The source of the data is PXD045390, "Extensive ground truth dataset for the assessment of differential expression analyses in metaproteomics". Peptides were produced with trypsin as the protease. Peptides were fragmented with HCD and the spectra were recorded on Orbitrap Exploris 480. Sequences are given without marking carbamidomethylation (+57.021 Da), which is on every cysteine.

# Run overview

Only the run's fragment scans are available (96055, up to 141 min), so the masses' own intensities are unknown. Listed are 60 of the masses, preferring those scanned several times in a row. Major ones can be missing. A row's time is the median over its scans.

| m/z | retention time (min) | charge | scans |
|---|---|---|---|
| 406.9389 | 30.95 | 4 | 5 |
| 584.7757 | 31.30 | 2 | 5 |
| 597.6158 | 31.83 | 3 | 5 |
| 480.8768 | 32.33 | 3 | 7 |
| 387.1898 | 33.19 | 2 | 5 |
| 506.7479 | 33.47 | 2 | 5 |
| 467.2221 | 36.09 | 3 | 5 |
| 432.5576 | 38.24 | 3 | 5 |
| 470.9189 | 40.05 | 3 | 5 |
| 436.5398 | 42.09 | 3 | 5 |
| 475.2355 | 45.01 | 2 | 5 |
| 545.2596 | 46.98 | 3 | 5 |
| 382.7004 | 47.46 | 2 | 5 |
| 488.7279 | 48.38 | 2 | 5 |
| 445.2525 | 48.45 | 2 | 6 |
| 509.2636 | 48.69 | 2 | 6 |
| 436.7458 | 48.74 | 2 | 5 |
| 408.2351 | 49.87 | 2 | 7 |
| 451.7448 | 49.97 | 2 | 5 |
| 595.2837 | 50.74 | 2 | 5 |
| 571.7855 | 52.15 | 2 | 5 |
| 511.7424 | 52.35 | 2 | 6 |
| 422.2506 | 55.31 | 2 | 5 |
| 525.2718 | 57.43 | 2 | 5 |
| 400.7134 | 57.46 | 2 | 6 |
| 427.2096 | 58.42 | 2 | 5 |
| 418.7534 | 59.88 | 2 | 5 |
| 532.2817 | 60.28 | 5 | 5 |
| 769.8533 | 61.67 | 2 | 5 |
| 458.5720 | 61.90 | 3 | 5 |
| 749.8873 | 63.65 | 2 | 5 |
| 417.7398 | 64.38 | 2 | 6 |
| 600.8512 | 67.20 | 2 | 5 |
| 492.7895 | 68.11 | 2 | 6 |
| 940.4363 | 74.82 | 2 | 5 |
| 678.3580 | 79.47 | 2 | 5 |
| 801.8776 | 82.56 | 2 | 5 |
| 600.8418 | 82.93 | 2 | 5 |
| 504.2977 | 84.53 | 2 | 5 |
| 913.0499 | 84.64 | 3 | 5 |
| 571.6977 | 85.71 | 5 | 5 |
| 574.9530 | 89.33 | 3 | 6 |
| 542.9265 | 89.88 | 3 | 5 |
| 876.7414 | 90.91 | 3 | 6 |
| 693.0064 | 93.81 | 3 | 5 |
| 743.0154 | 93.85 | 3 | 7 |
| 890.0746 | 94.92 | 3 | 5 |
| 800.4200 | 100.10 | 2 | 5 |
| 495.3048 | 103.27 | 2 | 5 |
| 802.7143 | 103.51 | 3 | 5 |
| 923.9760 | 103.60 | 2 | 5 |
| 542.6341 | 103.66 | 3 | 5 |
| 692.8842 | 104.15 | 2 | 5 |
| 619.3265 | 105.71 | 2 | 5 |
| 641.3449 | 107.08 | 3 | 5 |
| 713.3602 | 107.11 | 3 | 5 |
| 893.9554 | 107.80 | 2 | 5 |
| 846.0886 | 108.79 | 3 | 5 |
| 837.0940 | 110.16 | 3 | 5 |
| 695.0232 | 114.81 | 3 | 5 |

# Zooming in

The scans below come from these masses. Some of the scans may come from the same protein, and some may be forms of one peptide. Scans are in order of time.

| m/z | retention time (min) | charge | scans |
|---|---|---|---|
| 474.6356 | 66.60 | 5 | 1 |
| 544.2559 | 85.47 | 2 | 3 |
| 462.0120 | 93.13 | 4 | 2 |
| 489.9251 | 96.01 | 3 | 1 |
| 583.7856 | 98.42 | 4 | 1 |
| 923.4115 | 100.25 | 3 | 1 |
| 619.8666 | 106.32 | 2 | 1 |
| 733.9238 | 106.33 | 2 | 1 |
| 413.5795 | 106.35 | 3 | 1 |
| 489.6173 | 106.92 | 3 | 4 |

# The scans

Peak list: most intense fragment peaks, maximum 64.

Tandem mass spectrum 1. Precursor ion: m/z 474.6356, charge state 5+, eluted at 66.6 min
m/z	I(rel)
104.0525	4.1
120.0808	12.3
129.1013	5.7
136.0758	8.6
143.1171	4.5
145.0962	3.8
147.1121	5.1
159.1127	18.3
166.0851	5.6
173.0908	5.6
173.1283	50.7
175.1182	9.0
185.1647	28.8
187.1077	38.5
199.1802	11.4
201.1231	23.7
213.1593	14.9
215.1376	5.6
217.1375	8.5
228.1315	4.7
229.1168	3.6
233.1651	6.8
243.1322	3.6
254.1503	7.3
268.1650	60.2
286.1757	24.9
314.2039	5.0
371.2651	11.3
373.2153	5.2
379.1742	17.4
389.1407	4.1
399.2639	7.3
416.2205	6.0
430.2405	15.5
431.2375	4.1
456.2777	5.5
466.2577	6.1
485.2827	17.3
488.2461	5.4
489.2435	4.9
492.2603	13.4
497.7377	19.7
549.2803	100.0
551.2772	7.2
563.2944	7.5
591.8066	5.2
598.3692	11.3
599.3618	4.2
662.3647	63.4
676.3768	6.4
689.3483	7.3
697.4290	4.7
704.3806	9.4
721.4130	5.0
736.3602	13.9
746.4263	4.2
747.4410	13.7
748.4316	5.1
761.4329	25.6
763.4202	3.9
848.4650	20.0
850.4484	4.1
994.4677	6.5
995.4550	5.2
Assigned peaks: y1 (175.1182); y3 (373.2153); y4 (430.2405); y7 (763.4202); y8 (850.4484); y18++ (994.4677); b2 (228.1315); Imm-M (104.0525); Imm-F (120.0808); Imm-Y (136.0758)
Match: VQGPDGKEHFVHMGSYGIGPTR
Estimated confidence: 0.60
Runners-up: anything else (confidence 0.40)
From: Proline--tRNA ligase (proS, Q1MIJ6, Rhizobium johnstonii), if the peptide is right
Likely interfering peptide: VSVIGIGM(ox)R, charge 2, m/z 474.27; its peaks: b2 (187.1077); b3 (286.1757); y3 (379.1742); b5 (456.2777); y4 (492.2603); y5 (549.2803); y6 (662.3647); y7 (761.4329); y8 (848.4650)

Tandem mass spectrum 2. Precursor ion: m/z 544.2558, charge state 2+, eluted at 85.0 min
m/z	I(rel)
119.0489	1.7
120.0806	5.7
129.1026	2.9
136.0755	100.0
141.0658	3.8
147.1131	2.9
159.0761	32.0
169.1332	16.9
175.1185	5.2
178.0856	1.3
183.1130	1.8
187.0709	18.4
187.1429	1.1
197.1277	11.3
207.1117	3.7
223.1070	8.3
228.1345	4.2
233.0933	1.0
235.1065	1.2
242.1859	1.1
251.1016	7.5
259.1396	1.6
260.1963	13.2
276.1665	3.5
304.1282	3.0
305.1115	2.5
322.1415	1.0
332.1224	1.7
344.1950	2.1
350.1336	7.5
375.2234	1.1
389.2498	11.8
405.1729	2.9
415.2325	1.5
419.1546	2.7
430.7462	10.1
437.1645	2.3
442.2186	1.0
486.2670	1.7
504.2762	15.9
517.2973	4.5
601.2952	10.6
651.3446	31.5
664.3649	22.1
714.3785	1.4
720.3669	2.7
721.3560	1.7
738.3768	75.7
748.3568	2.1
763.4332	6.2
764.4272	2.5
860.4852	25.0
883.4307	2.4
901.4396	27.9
Assigned peaks: y1 (175.1185); y2 (276.1665); y3 (389.2498); y4 (504.2762); y5 (651.3446); y6 (738.3768); y7 (901.4396); b2 (187.0709); b3 (350.1336); b4 (437.1645); y2-NH3 (259.1396); y4-H2O (486.2670); y6-H2O (720.3669); y6-NH3 (721.3560); y7-H2O (883.4307); y7-H2O++ (442.2186); b3-H2O (332.1224); b4-H2O (419.1546); a2 (159.0761); a3 (322.1415); int(AY-CO) (207.1117); int(YS-CO) (223.1070); int(YS-H2O) (233.0933); int(AY) (235.1065); int(YS) (251.1016); Imm-F (120.0806); Imm-Y (136.0755)
Match: DAYSFDLTR
Estimated confidence: 0.99
From: Proline--tRNA ligase (proS, Q1MIJ6, Rhizobium johnstonii)
Likely interfering peptide: AGVPVFAADIK, charge 2, m/z 544.31; its peaks: y1 (147.1131); b3 (228.1345); y2 (260.1963); y3 (375.2234); y5 (517.2973); y6 (664.3649); y7 (763.4332); y8 (860.4852)

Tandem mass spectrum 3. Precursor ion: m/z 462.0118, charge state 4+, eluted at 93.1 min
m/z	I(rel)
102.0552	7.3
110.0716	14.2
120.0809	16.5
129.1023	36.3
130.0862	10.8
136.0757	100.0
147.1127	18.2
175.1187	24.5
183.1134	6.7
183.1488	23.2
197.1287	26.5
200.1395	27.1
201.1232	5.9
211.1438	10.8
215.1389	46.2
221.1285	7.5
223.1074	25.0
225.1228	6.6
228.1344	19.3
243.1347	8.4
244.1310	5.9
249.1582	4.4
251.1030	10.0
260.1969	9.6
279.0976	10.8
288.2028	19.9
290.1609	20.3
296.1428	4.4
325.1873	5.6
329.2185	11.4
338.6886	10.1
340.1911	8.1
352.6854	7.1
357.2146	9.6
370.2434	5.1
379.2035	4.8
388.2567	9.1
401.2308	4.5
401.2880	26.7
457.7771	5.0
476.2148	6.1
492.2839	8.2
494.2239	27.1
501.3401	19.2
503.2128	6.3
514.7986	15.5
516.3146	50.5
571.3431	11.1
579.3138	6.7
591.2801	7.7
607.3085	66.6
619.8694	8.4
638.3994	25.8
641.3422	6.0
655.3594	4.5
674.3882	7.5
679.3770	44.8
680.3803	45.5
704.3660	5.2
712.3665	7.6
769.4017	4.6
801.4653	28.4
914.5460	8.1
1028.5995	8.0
Assigned peaks: y1 (147.1127); y2 (260.1969); y3 (388.2567); y4 (501.3401); y5 (638.3994); y6 (801.4653); y6++ (401.2308); y7 (914.5460); y7++ (457.7771); y8 (1028.5995); y8++ (514.7986); y9++ (571.3431); y10++ (619.8694); b2 (251.1030); b3 (379.2035); b4 (494.2239); b5 (607.3085); b6 (704.3660); b6++ (352.6854); y1-H2O (129.1023); y1-NH3 (130.0862); y3-H2O (370.2434); b4-H2O (476.2148); a2 (223.1074); a5 (579.3138); int(LP-CO) (183.1488); int(LN-CO) (200.1395); int(LP) (211.1438); int(LN) (228.1344); int(KD) (244.1310); int(PLN) (325.1873); int(KDL) (357.2146); Imm-H (110.0716); Imm-Y (136.0757)
Match: SYKDLPLNLYHIQLK
Estimated confidence: 0.99
From: Proline--tRNA ligase (proS, Q1MIJ6, Rhizobium johnstonii)

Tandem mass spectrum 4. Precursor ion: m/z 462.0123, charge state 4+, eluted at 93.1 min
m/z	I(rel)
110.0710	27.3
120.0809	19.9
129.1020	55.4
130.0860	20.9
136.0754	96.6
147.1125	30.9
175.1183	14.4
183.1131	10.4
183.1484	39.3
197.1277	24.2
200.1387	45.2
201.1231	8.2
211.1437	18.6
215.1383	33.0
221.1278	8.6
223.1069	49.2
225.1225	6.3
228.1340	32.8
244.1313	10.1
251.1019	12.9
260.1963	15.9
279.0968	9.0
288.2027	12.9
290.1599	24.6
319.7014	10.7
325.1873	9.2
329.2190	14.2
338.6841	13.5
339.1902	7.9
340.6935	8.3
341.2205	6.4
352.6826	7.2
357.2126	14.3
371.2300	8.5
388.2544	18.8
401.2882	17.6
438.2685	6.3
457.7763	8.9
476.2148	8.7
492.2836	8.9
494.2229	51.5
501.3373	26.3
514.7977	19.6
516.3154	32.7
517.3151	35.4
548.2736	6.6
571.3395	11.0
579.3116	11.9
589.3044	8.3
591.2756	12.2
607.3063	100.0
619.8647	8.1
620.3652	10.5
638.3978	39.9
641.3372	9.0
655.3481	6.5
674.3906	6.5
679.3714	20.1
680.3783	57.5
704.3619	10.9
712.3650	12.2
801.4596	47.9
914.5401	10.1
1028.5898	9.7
Same precursor as scan 3 and at about the same time. Recurring here: that scan's y5, y6, y7, y7++, y8, y8++, y9++ and y10++.
Assigned peaks: y1 (147.1125); y2 (260.1963); y3 (388.2544); y4 (501.3373); y5 (638.3978); y5++ (319.7014); y6 (801.4596); y7 (914.5401); y7++ (457.7763); y8 (1028.5898); y8++ (514.7977); y9++ (571.3395); y10++ (619.8647); b2 (251.1019); b4 (494.2229); b5 (607.3063); b6 (704.3619); b6++ (352.6826); y1-H2O (129.1020); y1-NH3 (130.0860); y3-NH3 (371.2300); b4-H2O (476.2148); a2 (223.1069); a5 (579.3116); int(LP-CO) (183.1484); int(LN-CO) (200.1387); int(LP) (211.1437); int(LN) (228.1340); int(PLN) (325.1873); int(KDL) (357.2126); int(LPLN) (438.2685); Imm-H (110.0710); Imm-Y (136.0754); y10++ 13C (620.3652)
Match: SYKDLPLNLYHIQLK
Estimated confidence: 0.99
From: Proline--tRNA ligase (proS, Q1MIJ6, Rhizobium johnstonii)

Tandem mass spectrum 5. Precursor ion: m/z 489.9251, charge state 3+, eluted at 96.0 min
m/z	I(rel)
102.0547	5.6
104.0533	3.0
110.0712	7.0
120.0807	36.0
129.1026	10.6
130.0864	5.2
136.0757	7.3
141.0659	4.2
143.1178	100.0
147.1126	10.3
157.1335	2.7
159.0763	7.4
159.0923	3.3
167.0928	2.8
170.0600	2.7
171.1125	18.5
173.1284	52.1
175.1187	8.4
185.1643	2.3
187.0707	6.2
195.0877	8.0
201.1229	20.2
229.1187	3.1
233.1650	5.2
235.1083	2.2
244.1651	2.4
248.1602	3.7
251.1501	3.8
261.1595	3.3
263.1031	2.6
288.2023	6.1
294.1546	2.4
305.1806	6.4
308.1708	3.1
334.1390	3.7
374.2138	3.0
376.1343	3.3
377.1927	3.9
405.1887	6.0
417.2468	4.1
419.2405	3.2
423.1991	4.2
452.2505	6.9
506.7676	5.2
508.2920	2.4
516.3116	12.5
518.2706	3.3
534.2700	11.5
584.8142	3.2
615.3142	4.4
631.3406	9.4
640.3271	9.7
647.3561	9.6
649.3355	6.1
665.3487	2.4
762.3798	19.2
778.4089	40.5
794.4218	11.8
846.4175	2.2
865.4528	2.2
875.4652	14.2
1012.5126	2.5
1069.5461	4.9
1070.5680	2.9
Assigned peaks: y1 (147.1126); y2 (248.1602); y3 (305.1806); y4 (452.2505); y5 (615.3142); y6 (762.3798); y7 (875.4652); y8 (1012.5126); y8++ (506.7676); y9 (1069.5461); y10++ (584.8142); y11++ (649.3355); b2 (171.1125); y1-H2O (129.1026); y1-NH3 (130.0864); y11-H2O++ (640.3271); a2 (143.1178); int(GT-H2O) (141.0659); int(GT) (159.0763); int(GH-CO) (167.0928); int(GH) (195.0877); int(EV-CO) (201.1229); int(EV) (229.1187); int(IF-CO) (233.1650); int(HI) (251.1501); int(IF) (261.1595); int(VGH) (294.1546); int(GHI) (308.1708); int(EVGH) (423.1991); Imm-E (102.0547); Imm-H (110.0712); Imm-F (120.0807); Imm-Y (136.0757)
Match: GIEVGHIFYFGTK
Estimated confidence: 0.99
From: Proline--tRNA ligase (proS, Q1MIJ6, Rhizobium johnstonii)

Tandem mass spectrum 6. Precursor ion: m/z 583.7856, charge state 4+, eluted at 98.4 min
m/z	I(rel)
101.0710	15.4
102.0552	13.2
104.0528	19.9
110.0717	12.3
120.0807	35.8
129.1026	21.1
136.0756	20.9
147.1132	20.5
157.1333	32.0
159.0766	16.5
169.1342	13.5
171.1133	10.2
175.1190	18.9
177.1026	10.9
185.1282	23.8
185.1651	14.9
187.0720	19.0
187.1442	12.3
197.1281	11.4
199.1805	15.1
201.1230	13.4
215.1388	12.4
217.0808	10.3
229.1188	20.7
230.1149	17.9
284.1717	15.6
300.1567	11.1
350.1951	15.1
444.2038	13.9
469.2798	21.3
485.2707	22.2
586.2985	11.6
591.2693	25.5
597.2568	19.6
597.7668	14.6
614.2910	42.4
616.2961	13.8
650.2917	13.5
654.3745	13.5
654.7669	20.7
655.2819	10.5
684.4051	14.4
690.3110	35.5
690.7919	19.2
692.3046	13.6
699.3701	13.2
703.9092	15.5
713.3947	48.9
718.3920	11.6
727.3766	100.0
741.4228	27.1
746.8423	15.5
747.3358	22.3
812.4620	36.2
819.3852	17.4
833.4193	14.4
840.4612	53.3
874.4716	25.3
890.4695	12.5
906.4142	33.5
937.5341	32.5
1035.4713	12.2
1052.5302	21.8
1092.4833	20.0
Assigned peaks: y1 (147.1132); y2 (284.1717); y3 (444.2038); y4 (591.2693); y6 (819.3852); y7 (906.4142); y8 (1035.4713); y9 (1092.4833); y10++ (597.2568); y12++ (690.3110); y13++ (746.8423); b2 (201.1230); b5 (614.2910); b6 (727.3766); b7 (840.4612); y1-H2O (129.1026); a5 (586.2985); int(LAD) (300.1567); Imm-E (102.0552); Imm-H (110.0717); Imm-F (120.0807)
Match: LSHEFIILADTGESEVFCHK
Estimated confidence: 0.99
From: Proline--tRNA ligase (proS, Q1MIJ6, Rhizobium johnstonii)
Likely interfering peptide: RTGAIVDVPVGPELLGR, charge 3, m/z 583.67; its peaks: y1 (175.1190); y6 (684.4051); b7 (713.3947); y7 (741.4228); b8 (812.4620)

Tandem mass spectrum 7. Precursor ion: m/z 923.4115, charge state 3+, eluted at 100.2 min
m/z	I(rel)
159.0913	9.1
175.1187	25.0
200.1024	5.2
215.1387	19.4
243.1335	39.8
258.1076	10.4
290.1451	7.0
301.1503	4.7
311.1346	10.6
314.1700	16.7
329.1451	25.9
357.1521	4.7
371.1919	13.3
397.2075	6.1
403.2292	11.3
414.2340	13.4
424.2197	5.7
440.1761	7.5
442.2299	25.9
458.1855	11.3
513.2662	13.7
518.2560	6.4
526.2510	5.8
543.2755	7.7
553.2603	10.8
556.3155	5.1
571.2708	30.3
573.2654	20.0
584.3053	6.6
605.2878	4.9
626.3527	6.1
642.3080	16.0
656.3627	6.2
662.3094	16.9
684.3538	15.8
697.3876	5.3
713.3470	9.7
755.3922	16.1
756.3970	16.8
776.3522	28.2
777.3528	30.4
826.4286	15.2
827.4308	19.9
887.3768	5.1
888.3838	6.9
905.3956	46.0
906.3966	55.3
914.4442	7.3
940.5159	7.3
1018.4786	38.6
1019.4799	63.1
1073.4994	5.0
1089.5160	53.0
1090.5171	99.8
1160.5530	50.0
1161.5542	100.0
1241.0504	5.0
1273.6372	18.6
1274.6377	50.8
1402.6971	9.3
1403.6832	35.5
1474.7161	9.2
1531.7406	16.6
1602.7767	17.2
Assigned peaks: y1 (175.1187); y2 (290.1451); y5 (573.2654); y23++ (1241.0504); b3-H2O (357.1521); Imm-W (159.0913)
Match: WTSLYAATSEMHDEAAFNAVPEGDR
Estimated confidence: 0.60
Runners-up: anything else (confidence 0.40)
From: Proline--tRNA ligase (proS, Q1MIJ6, Rhizobium johnstonii), if the peptide is right
Likely interfering peptide: IEAGAELAALENGSDLDR, charge 2, m/z 922.45; its peaks: b2 (243.1335); b3 (314.1700); b4 (371.1919); y3 (403.2292); b5 (442.2299); y4 (518.2560); b6 (571.2708); y5 (605.2878); y6 (662.3094); b7 (684.3538); b8 (755.3922); y7 (776.3522); b9 (826.4286); y8 (905.3956); y9 (1018.4786); y10 (1089.5160); y11 (1160.5530); y12 (1273.6372)

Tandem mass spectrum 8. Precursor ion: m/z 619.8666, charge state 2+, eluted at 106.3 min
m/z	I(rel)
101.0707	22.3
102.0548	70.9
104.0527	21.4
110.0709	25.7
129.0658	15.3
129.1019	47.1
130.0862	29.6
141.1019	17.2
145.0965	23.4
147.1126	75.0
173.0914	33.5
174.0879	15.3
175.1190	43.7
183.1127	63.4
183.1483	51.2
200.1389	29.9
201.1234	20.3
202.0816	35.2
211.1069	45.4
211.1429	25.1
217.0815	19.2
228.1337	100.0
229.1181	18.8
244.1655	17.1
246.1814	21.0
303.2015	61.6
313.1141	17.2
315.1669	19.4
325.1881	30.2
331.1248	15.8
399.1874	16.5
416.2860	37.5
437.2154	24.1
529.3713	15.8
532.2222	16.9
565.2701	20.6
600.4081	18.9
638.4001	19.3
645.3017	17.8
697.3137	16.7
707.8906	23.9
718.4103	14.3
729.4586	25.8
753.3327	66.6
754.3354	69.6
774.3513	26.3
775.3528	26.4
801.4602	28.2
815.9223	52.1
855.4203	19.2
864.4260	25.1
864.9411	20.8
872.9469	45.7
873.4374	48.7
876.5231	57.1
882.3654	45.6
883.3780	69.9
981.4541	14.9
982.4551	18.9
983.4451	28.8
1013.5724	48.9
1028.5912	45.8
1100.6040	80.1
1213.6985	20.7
Against scan 3, this peptide measures about 606.30 Da lighter. Shared peaks include scan 3's y1, y5, y6 and y8.
Assigned peaks: y1 (147.1126); y5 (638.4001); y6 (801.4602); y8 (1028.5912); b2 (211.1429); b3 (325.1881); y1-H2O (129.1019); y1-NH3 (130.0862); a2 (183.1483); Imm-Q (101.0707); Imm-H (110.0709)
Match: PLNLYHIQLK
Estimated confidence: 0.70
Runners-up: anything else (confidence 0.30)
From: Proline--tRNA ligase (proS, Q1MIJ6, Rhizobium johnstonii), if the peptide is right

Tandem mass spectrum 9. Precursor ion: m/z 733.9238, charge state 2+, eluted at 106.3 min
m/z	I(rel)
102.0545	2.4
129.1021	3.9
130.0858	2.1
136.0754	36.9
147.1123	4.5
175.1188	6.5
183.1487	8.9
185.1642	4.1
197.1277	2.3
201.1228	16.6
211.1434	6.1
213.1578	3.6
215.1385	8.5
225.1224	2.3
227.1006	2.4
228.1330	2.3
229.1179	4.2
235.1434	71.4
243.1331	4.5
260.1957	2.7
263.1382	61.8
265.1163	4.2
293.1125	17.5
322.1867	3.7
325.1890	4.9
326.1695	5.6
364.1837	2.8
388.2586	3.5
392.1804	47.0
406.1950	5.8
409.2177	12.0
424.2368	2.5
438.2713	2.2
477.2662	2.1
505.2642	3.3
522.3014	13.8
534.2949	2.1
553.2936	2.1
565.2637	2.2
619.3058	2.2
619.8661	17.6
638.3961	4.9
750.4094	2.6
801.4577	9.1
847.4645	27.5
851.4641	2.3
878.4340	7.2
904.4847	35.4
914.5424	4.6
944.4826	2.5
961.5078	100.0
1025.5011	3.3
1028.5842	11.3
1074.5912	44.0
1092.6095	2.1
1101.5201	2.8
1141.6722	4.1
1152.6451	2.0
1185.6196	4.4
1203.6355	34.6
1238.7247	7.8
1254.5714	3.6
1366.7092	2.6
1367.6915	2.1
Compared with scan 3, this peptide measures about 378.19 Da lighter. Shared peaks include scan 3's y1, y2, y3, y5, y6, y7, y8 and y10++. Shifted by that mass: scan 3's b5 to 229.1179 (b2 here).
Assigned peaks: y1 (147.1123); y2 (260.1957); y3 (388.2586); y5 (638.3961); y6 (801.4577); y7 (914.5424); y8 (1028.5842); y9 (1141.6722); y10 (1238.7247); y10++ (619.8661); b2 (229.1179); b3 (326.1695); b5 (553.2936); y1-H2O (129.1021); y1-NH3 (130.0858); a2 (201.1228); Imm-Y (136.0754)
Match: DLPLNLYHIQLK
Estimated confidence: 0.99
From: Proline--tRNA ligase (proS, Q1MIJ6, Rhizobium johnstonii)
Likely interfering peptide: VYELGGPEVLSFR, charge 2, m/z 733.39; its peaks: y1 (175.1188); b2 (263.1382); y2 (322.1867); b3 (392.1804); y3 (409.2177); b4 (505.2642); y4 (522.3014); b6 (619.3058); y6 (750.4094); y7 (847.4645); y8 (904.4847); y9 (961.5078); y10 (1074.5912); y11 (1203.6355)

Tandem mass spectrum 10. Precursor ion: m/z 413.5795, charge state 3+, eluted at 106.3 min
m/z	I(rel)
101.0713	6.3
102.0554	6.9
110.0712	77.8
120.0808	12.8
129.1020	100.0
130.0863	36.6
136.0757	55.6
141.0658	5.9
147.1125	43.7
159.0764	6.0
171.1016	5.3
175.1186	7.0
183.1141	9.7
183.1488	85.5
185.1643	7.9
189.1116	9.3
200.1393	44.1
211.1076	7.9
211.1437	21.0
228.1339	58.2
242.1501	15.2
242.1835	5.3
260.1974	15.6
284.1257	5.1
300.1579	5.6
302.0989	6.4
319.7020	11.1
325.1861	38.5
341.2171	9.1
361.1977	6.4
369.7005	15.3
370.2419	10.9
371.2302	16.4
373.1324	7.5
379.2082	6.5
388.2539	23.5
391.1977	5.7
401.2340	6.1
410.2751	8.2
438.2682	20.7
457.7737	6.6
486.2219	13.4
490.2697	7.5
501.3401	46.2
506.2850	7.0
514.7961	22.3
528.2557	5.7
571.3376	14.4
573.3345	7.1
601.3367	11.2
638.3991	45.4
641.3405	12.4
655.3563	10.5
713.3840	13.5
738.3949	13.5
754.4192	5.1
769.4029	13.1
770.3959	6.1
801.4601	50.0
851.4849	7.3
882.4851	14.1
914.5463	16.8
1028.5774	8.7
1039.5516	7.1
Against scan 9, the neutral mass is about 228.12 Da lighter. Recurring here: scan 9's y1, y2, y3, y5, y6, y7 and y8. Moved by the same mass: that scan's b5 to 325.1861 (b3 here).
Assigned peaks: y1 (147.1125); y2 (260.1974); y3 (388.2539); y4 (501.3401); y5 (638.3991); y5++ (319.7020); y6 (801.4601); y6++ (401.2340); y7 (914.5463); y7++ (457.7737); y8 (1028.5774); y8++ (514.7961); y9++ (571.3376); b2 (211.1437); b3 (325.1861); b4 (438.2682); b5 (601.3367); b6 (738.3949); b6++ (369.7005); b7 (851.4849); b8++ (490.2697); y1-H2O (129.1020); y1-NH3 (130.0863); y2-H2O (242.1835); y3-H2O (370.2419); y3-NH3 (371.2302); y8-NH3++ (506.2850); a2 (183.1488); a4 (410.2751); a5 (573.3345); int(LN-CO) (200.1393); int(LN) (228.1339); int(IQ) (242.1501); int(LNL) (341.2171); int(HIQ) (379.2082); int(NLY) (391.1977); int(NLYH) (528.2557); Imm-Q (101.0713); Imm-H (110.0712); Imm-Y (136.0757)
Match: PLNLYHIQLK
Estimated confidence: 0.99
From: Proline--tRNA ligase (proS, Q1MIJ6, Rhizobium johnstonii)

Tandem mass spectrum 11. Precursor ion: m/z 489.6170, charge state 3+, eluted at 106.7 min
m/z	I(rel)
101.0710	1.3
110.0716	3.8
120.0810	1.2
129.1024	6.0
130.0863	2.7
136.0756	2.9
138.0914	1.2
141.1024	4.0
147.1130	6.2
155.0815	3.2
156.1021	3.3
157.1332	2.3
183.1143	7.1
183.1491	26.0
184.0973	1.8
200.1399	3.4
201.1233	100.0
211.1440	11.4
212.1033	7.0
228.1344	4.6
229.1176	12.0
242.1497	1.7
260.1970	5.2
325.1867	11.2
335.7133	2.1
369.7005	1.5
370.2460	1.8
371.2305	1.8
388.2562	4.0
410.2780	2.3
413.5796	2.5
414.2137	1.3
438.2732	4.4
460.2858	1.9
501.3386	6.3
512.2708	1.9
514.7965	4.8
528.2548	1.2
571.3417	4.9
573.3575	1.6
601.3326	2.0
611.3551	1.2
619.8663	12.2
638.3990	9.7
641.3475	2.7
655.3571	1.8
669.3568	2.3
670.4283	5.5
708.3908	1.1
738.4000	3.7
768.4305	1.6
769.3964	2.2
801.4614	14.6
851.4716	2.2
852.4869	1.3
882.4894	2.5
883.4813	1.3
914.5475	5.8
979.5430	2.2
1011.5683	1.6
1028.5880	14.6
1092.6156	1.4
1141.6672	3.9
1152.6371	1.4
The same neutral mass as scan 9, in a different charge state and at about the same time. Recurring here: that scan's y2, y3, y5, y6, y7, y8, y9 and y10++.
Assigned peaks: y1 (147.1130); y2 (260.1970); y3 (388.2562); y4 (501.3386); y5 (638.3990); y6 (801.4614); y7 (914.5475); y8 (1028.5880); y8++ (514.7965); y9 (1141.6672); y9++ (571.3417); y10++ (619.8663); y10+++ (413.5796); b2 (229.1176); y1-H2O (129.1024); y1-NH3 (130.0863); y3-H2O (370.2460); y3-NH3 (371.2305); y8-NH3 (1011.5683); y10-NH3++ (611.3551); a2 (201.1233); int(LP-CO) (183.1491); int(LN-CO) (200.1399); int(LP) (211.1440); int(LN) (228.1344); int(IQ) (242.1497); int(PLN) (325.1867); int(LYH) (414.2137); int(LPLN) (438.2732); int(NLYH) (528.2548); int(PLNLY) (601.3326); Imm-Q (101.0710); Imm-H (110.0716); Imm-Y (136.0756)
Match: DLPLNLYHIQLK
Estimated confidence: 0.99
From: Proline--tRNA ligase (proS, Q1MIJ6, Rhizobium johnstonii)

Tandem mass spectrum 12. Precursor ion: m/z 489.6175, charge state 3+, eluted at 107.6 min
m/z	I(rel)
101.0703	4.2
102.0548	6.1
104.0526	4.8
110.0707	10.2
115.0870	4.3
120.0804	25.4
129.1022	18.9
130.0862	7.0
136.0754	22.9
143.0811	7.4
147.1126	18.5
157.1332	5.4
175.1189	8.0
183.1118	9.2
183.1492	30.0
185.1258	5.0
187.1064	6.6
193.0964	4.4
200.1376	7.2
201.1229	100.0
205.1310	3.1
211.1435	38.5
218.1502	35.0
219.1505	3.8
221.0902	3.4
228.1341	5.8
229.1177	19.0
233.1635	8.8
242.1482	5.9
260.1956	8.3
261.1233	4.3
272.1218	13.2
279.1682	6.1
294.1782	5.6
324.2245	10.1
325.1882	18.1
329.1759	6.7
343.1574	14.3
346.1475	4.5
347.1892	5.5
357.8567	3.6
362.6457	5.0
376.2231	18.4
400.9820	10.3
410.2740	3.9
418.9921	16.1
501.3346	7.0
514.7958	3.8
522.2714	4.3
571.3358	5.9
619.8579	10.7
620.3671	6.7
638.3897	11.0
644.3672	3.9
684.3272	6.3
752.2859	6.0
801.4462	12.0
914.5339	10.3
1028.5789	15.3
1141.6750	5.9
Same precursor as scan 11. Shared peaks include that scan's y5, y6, y7, y8, y8++, y9, y9++ and y10++.
Assigned peaks: y1 (147.1126); y2 (260.1956); y4 (501.3346); y5 (638.3897); y6 (801.4462); y7 (914.5339); y8 (1028.5789); y8++ (514.7958); y9 (1141.6750); y9++ (571.3358); y10++ (619.8579); b2 (229.1177); y1-H2O (129.1022); y1-NH3 (130.0862); a2 (201.1229); int(LPL) (324.2245); Imm-Q (101.0703); Imm-H (110.0707); Imm-Y (136.0754)
Match: DLPLNLYHIQLK
Estimated confidence: 0.99
From: Proline--tRNA ligase (proS, Q1MIJ6, Rhizobium johnstonii)

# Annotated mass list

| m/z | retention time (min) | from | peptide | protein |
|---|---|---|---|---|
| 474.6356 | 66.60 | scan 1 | VQGPDGKEHFVHMGSYGIGPTR (uncertain) | proS, if the peptide is right |
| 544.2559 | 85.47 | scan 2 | DAYSFDLTR | proS |
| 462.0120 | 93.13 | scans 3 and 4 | SYKDLPLNLYHIQLK | proS |
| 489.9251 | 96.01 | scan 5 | GIEVGHIFYFGTK | proS |
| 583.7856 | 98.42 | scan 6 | LSHEFIILADTGESEVFCHK | proS |
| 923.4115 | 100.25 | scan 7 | WTSLYAATSEMHDEAAFNAVPEGDR (uncertain) | proS, if the peptide is right |
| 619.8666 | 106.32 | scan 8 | PLNLYHIQLK (uncertain) | proS, if the peptide is right |
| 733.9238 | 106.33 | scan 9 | DLPLNLYHIQLK | proS |
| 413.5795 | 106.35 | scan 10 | PLNLYHIQLK | proS |
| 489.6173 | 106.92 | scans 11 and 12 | DLPLNLYHIQLK | proS |

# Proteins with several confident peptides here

- Scans 2, 3, 4, 5, 6, 9, 10, 11 and 12: 6 peptides of Proline--tRNA ligase (proS, Q1MIJ6, Rhizobium johnstonii). These scans cover residues 124-138, 159-167, 206-225 and 281-293 of its 440 residues. Scans 1, 7 and 8 may belong here too.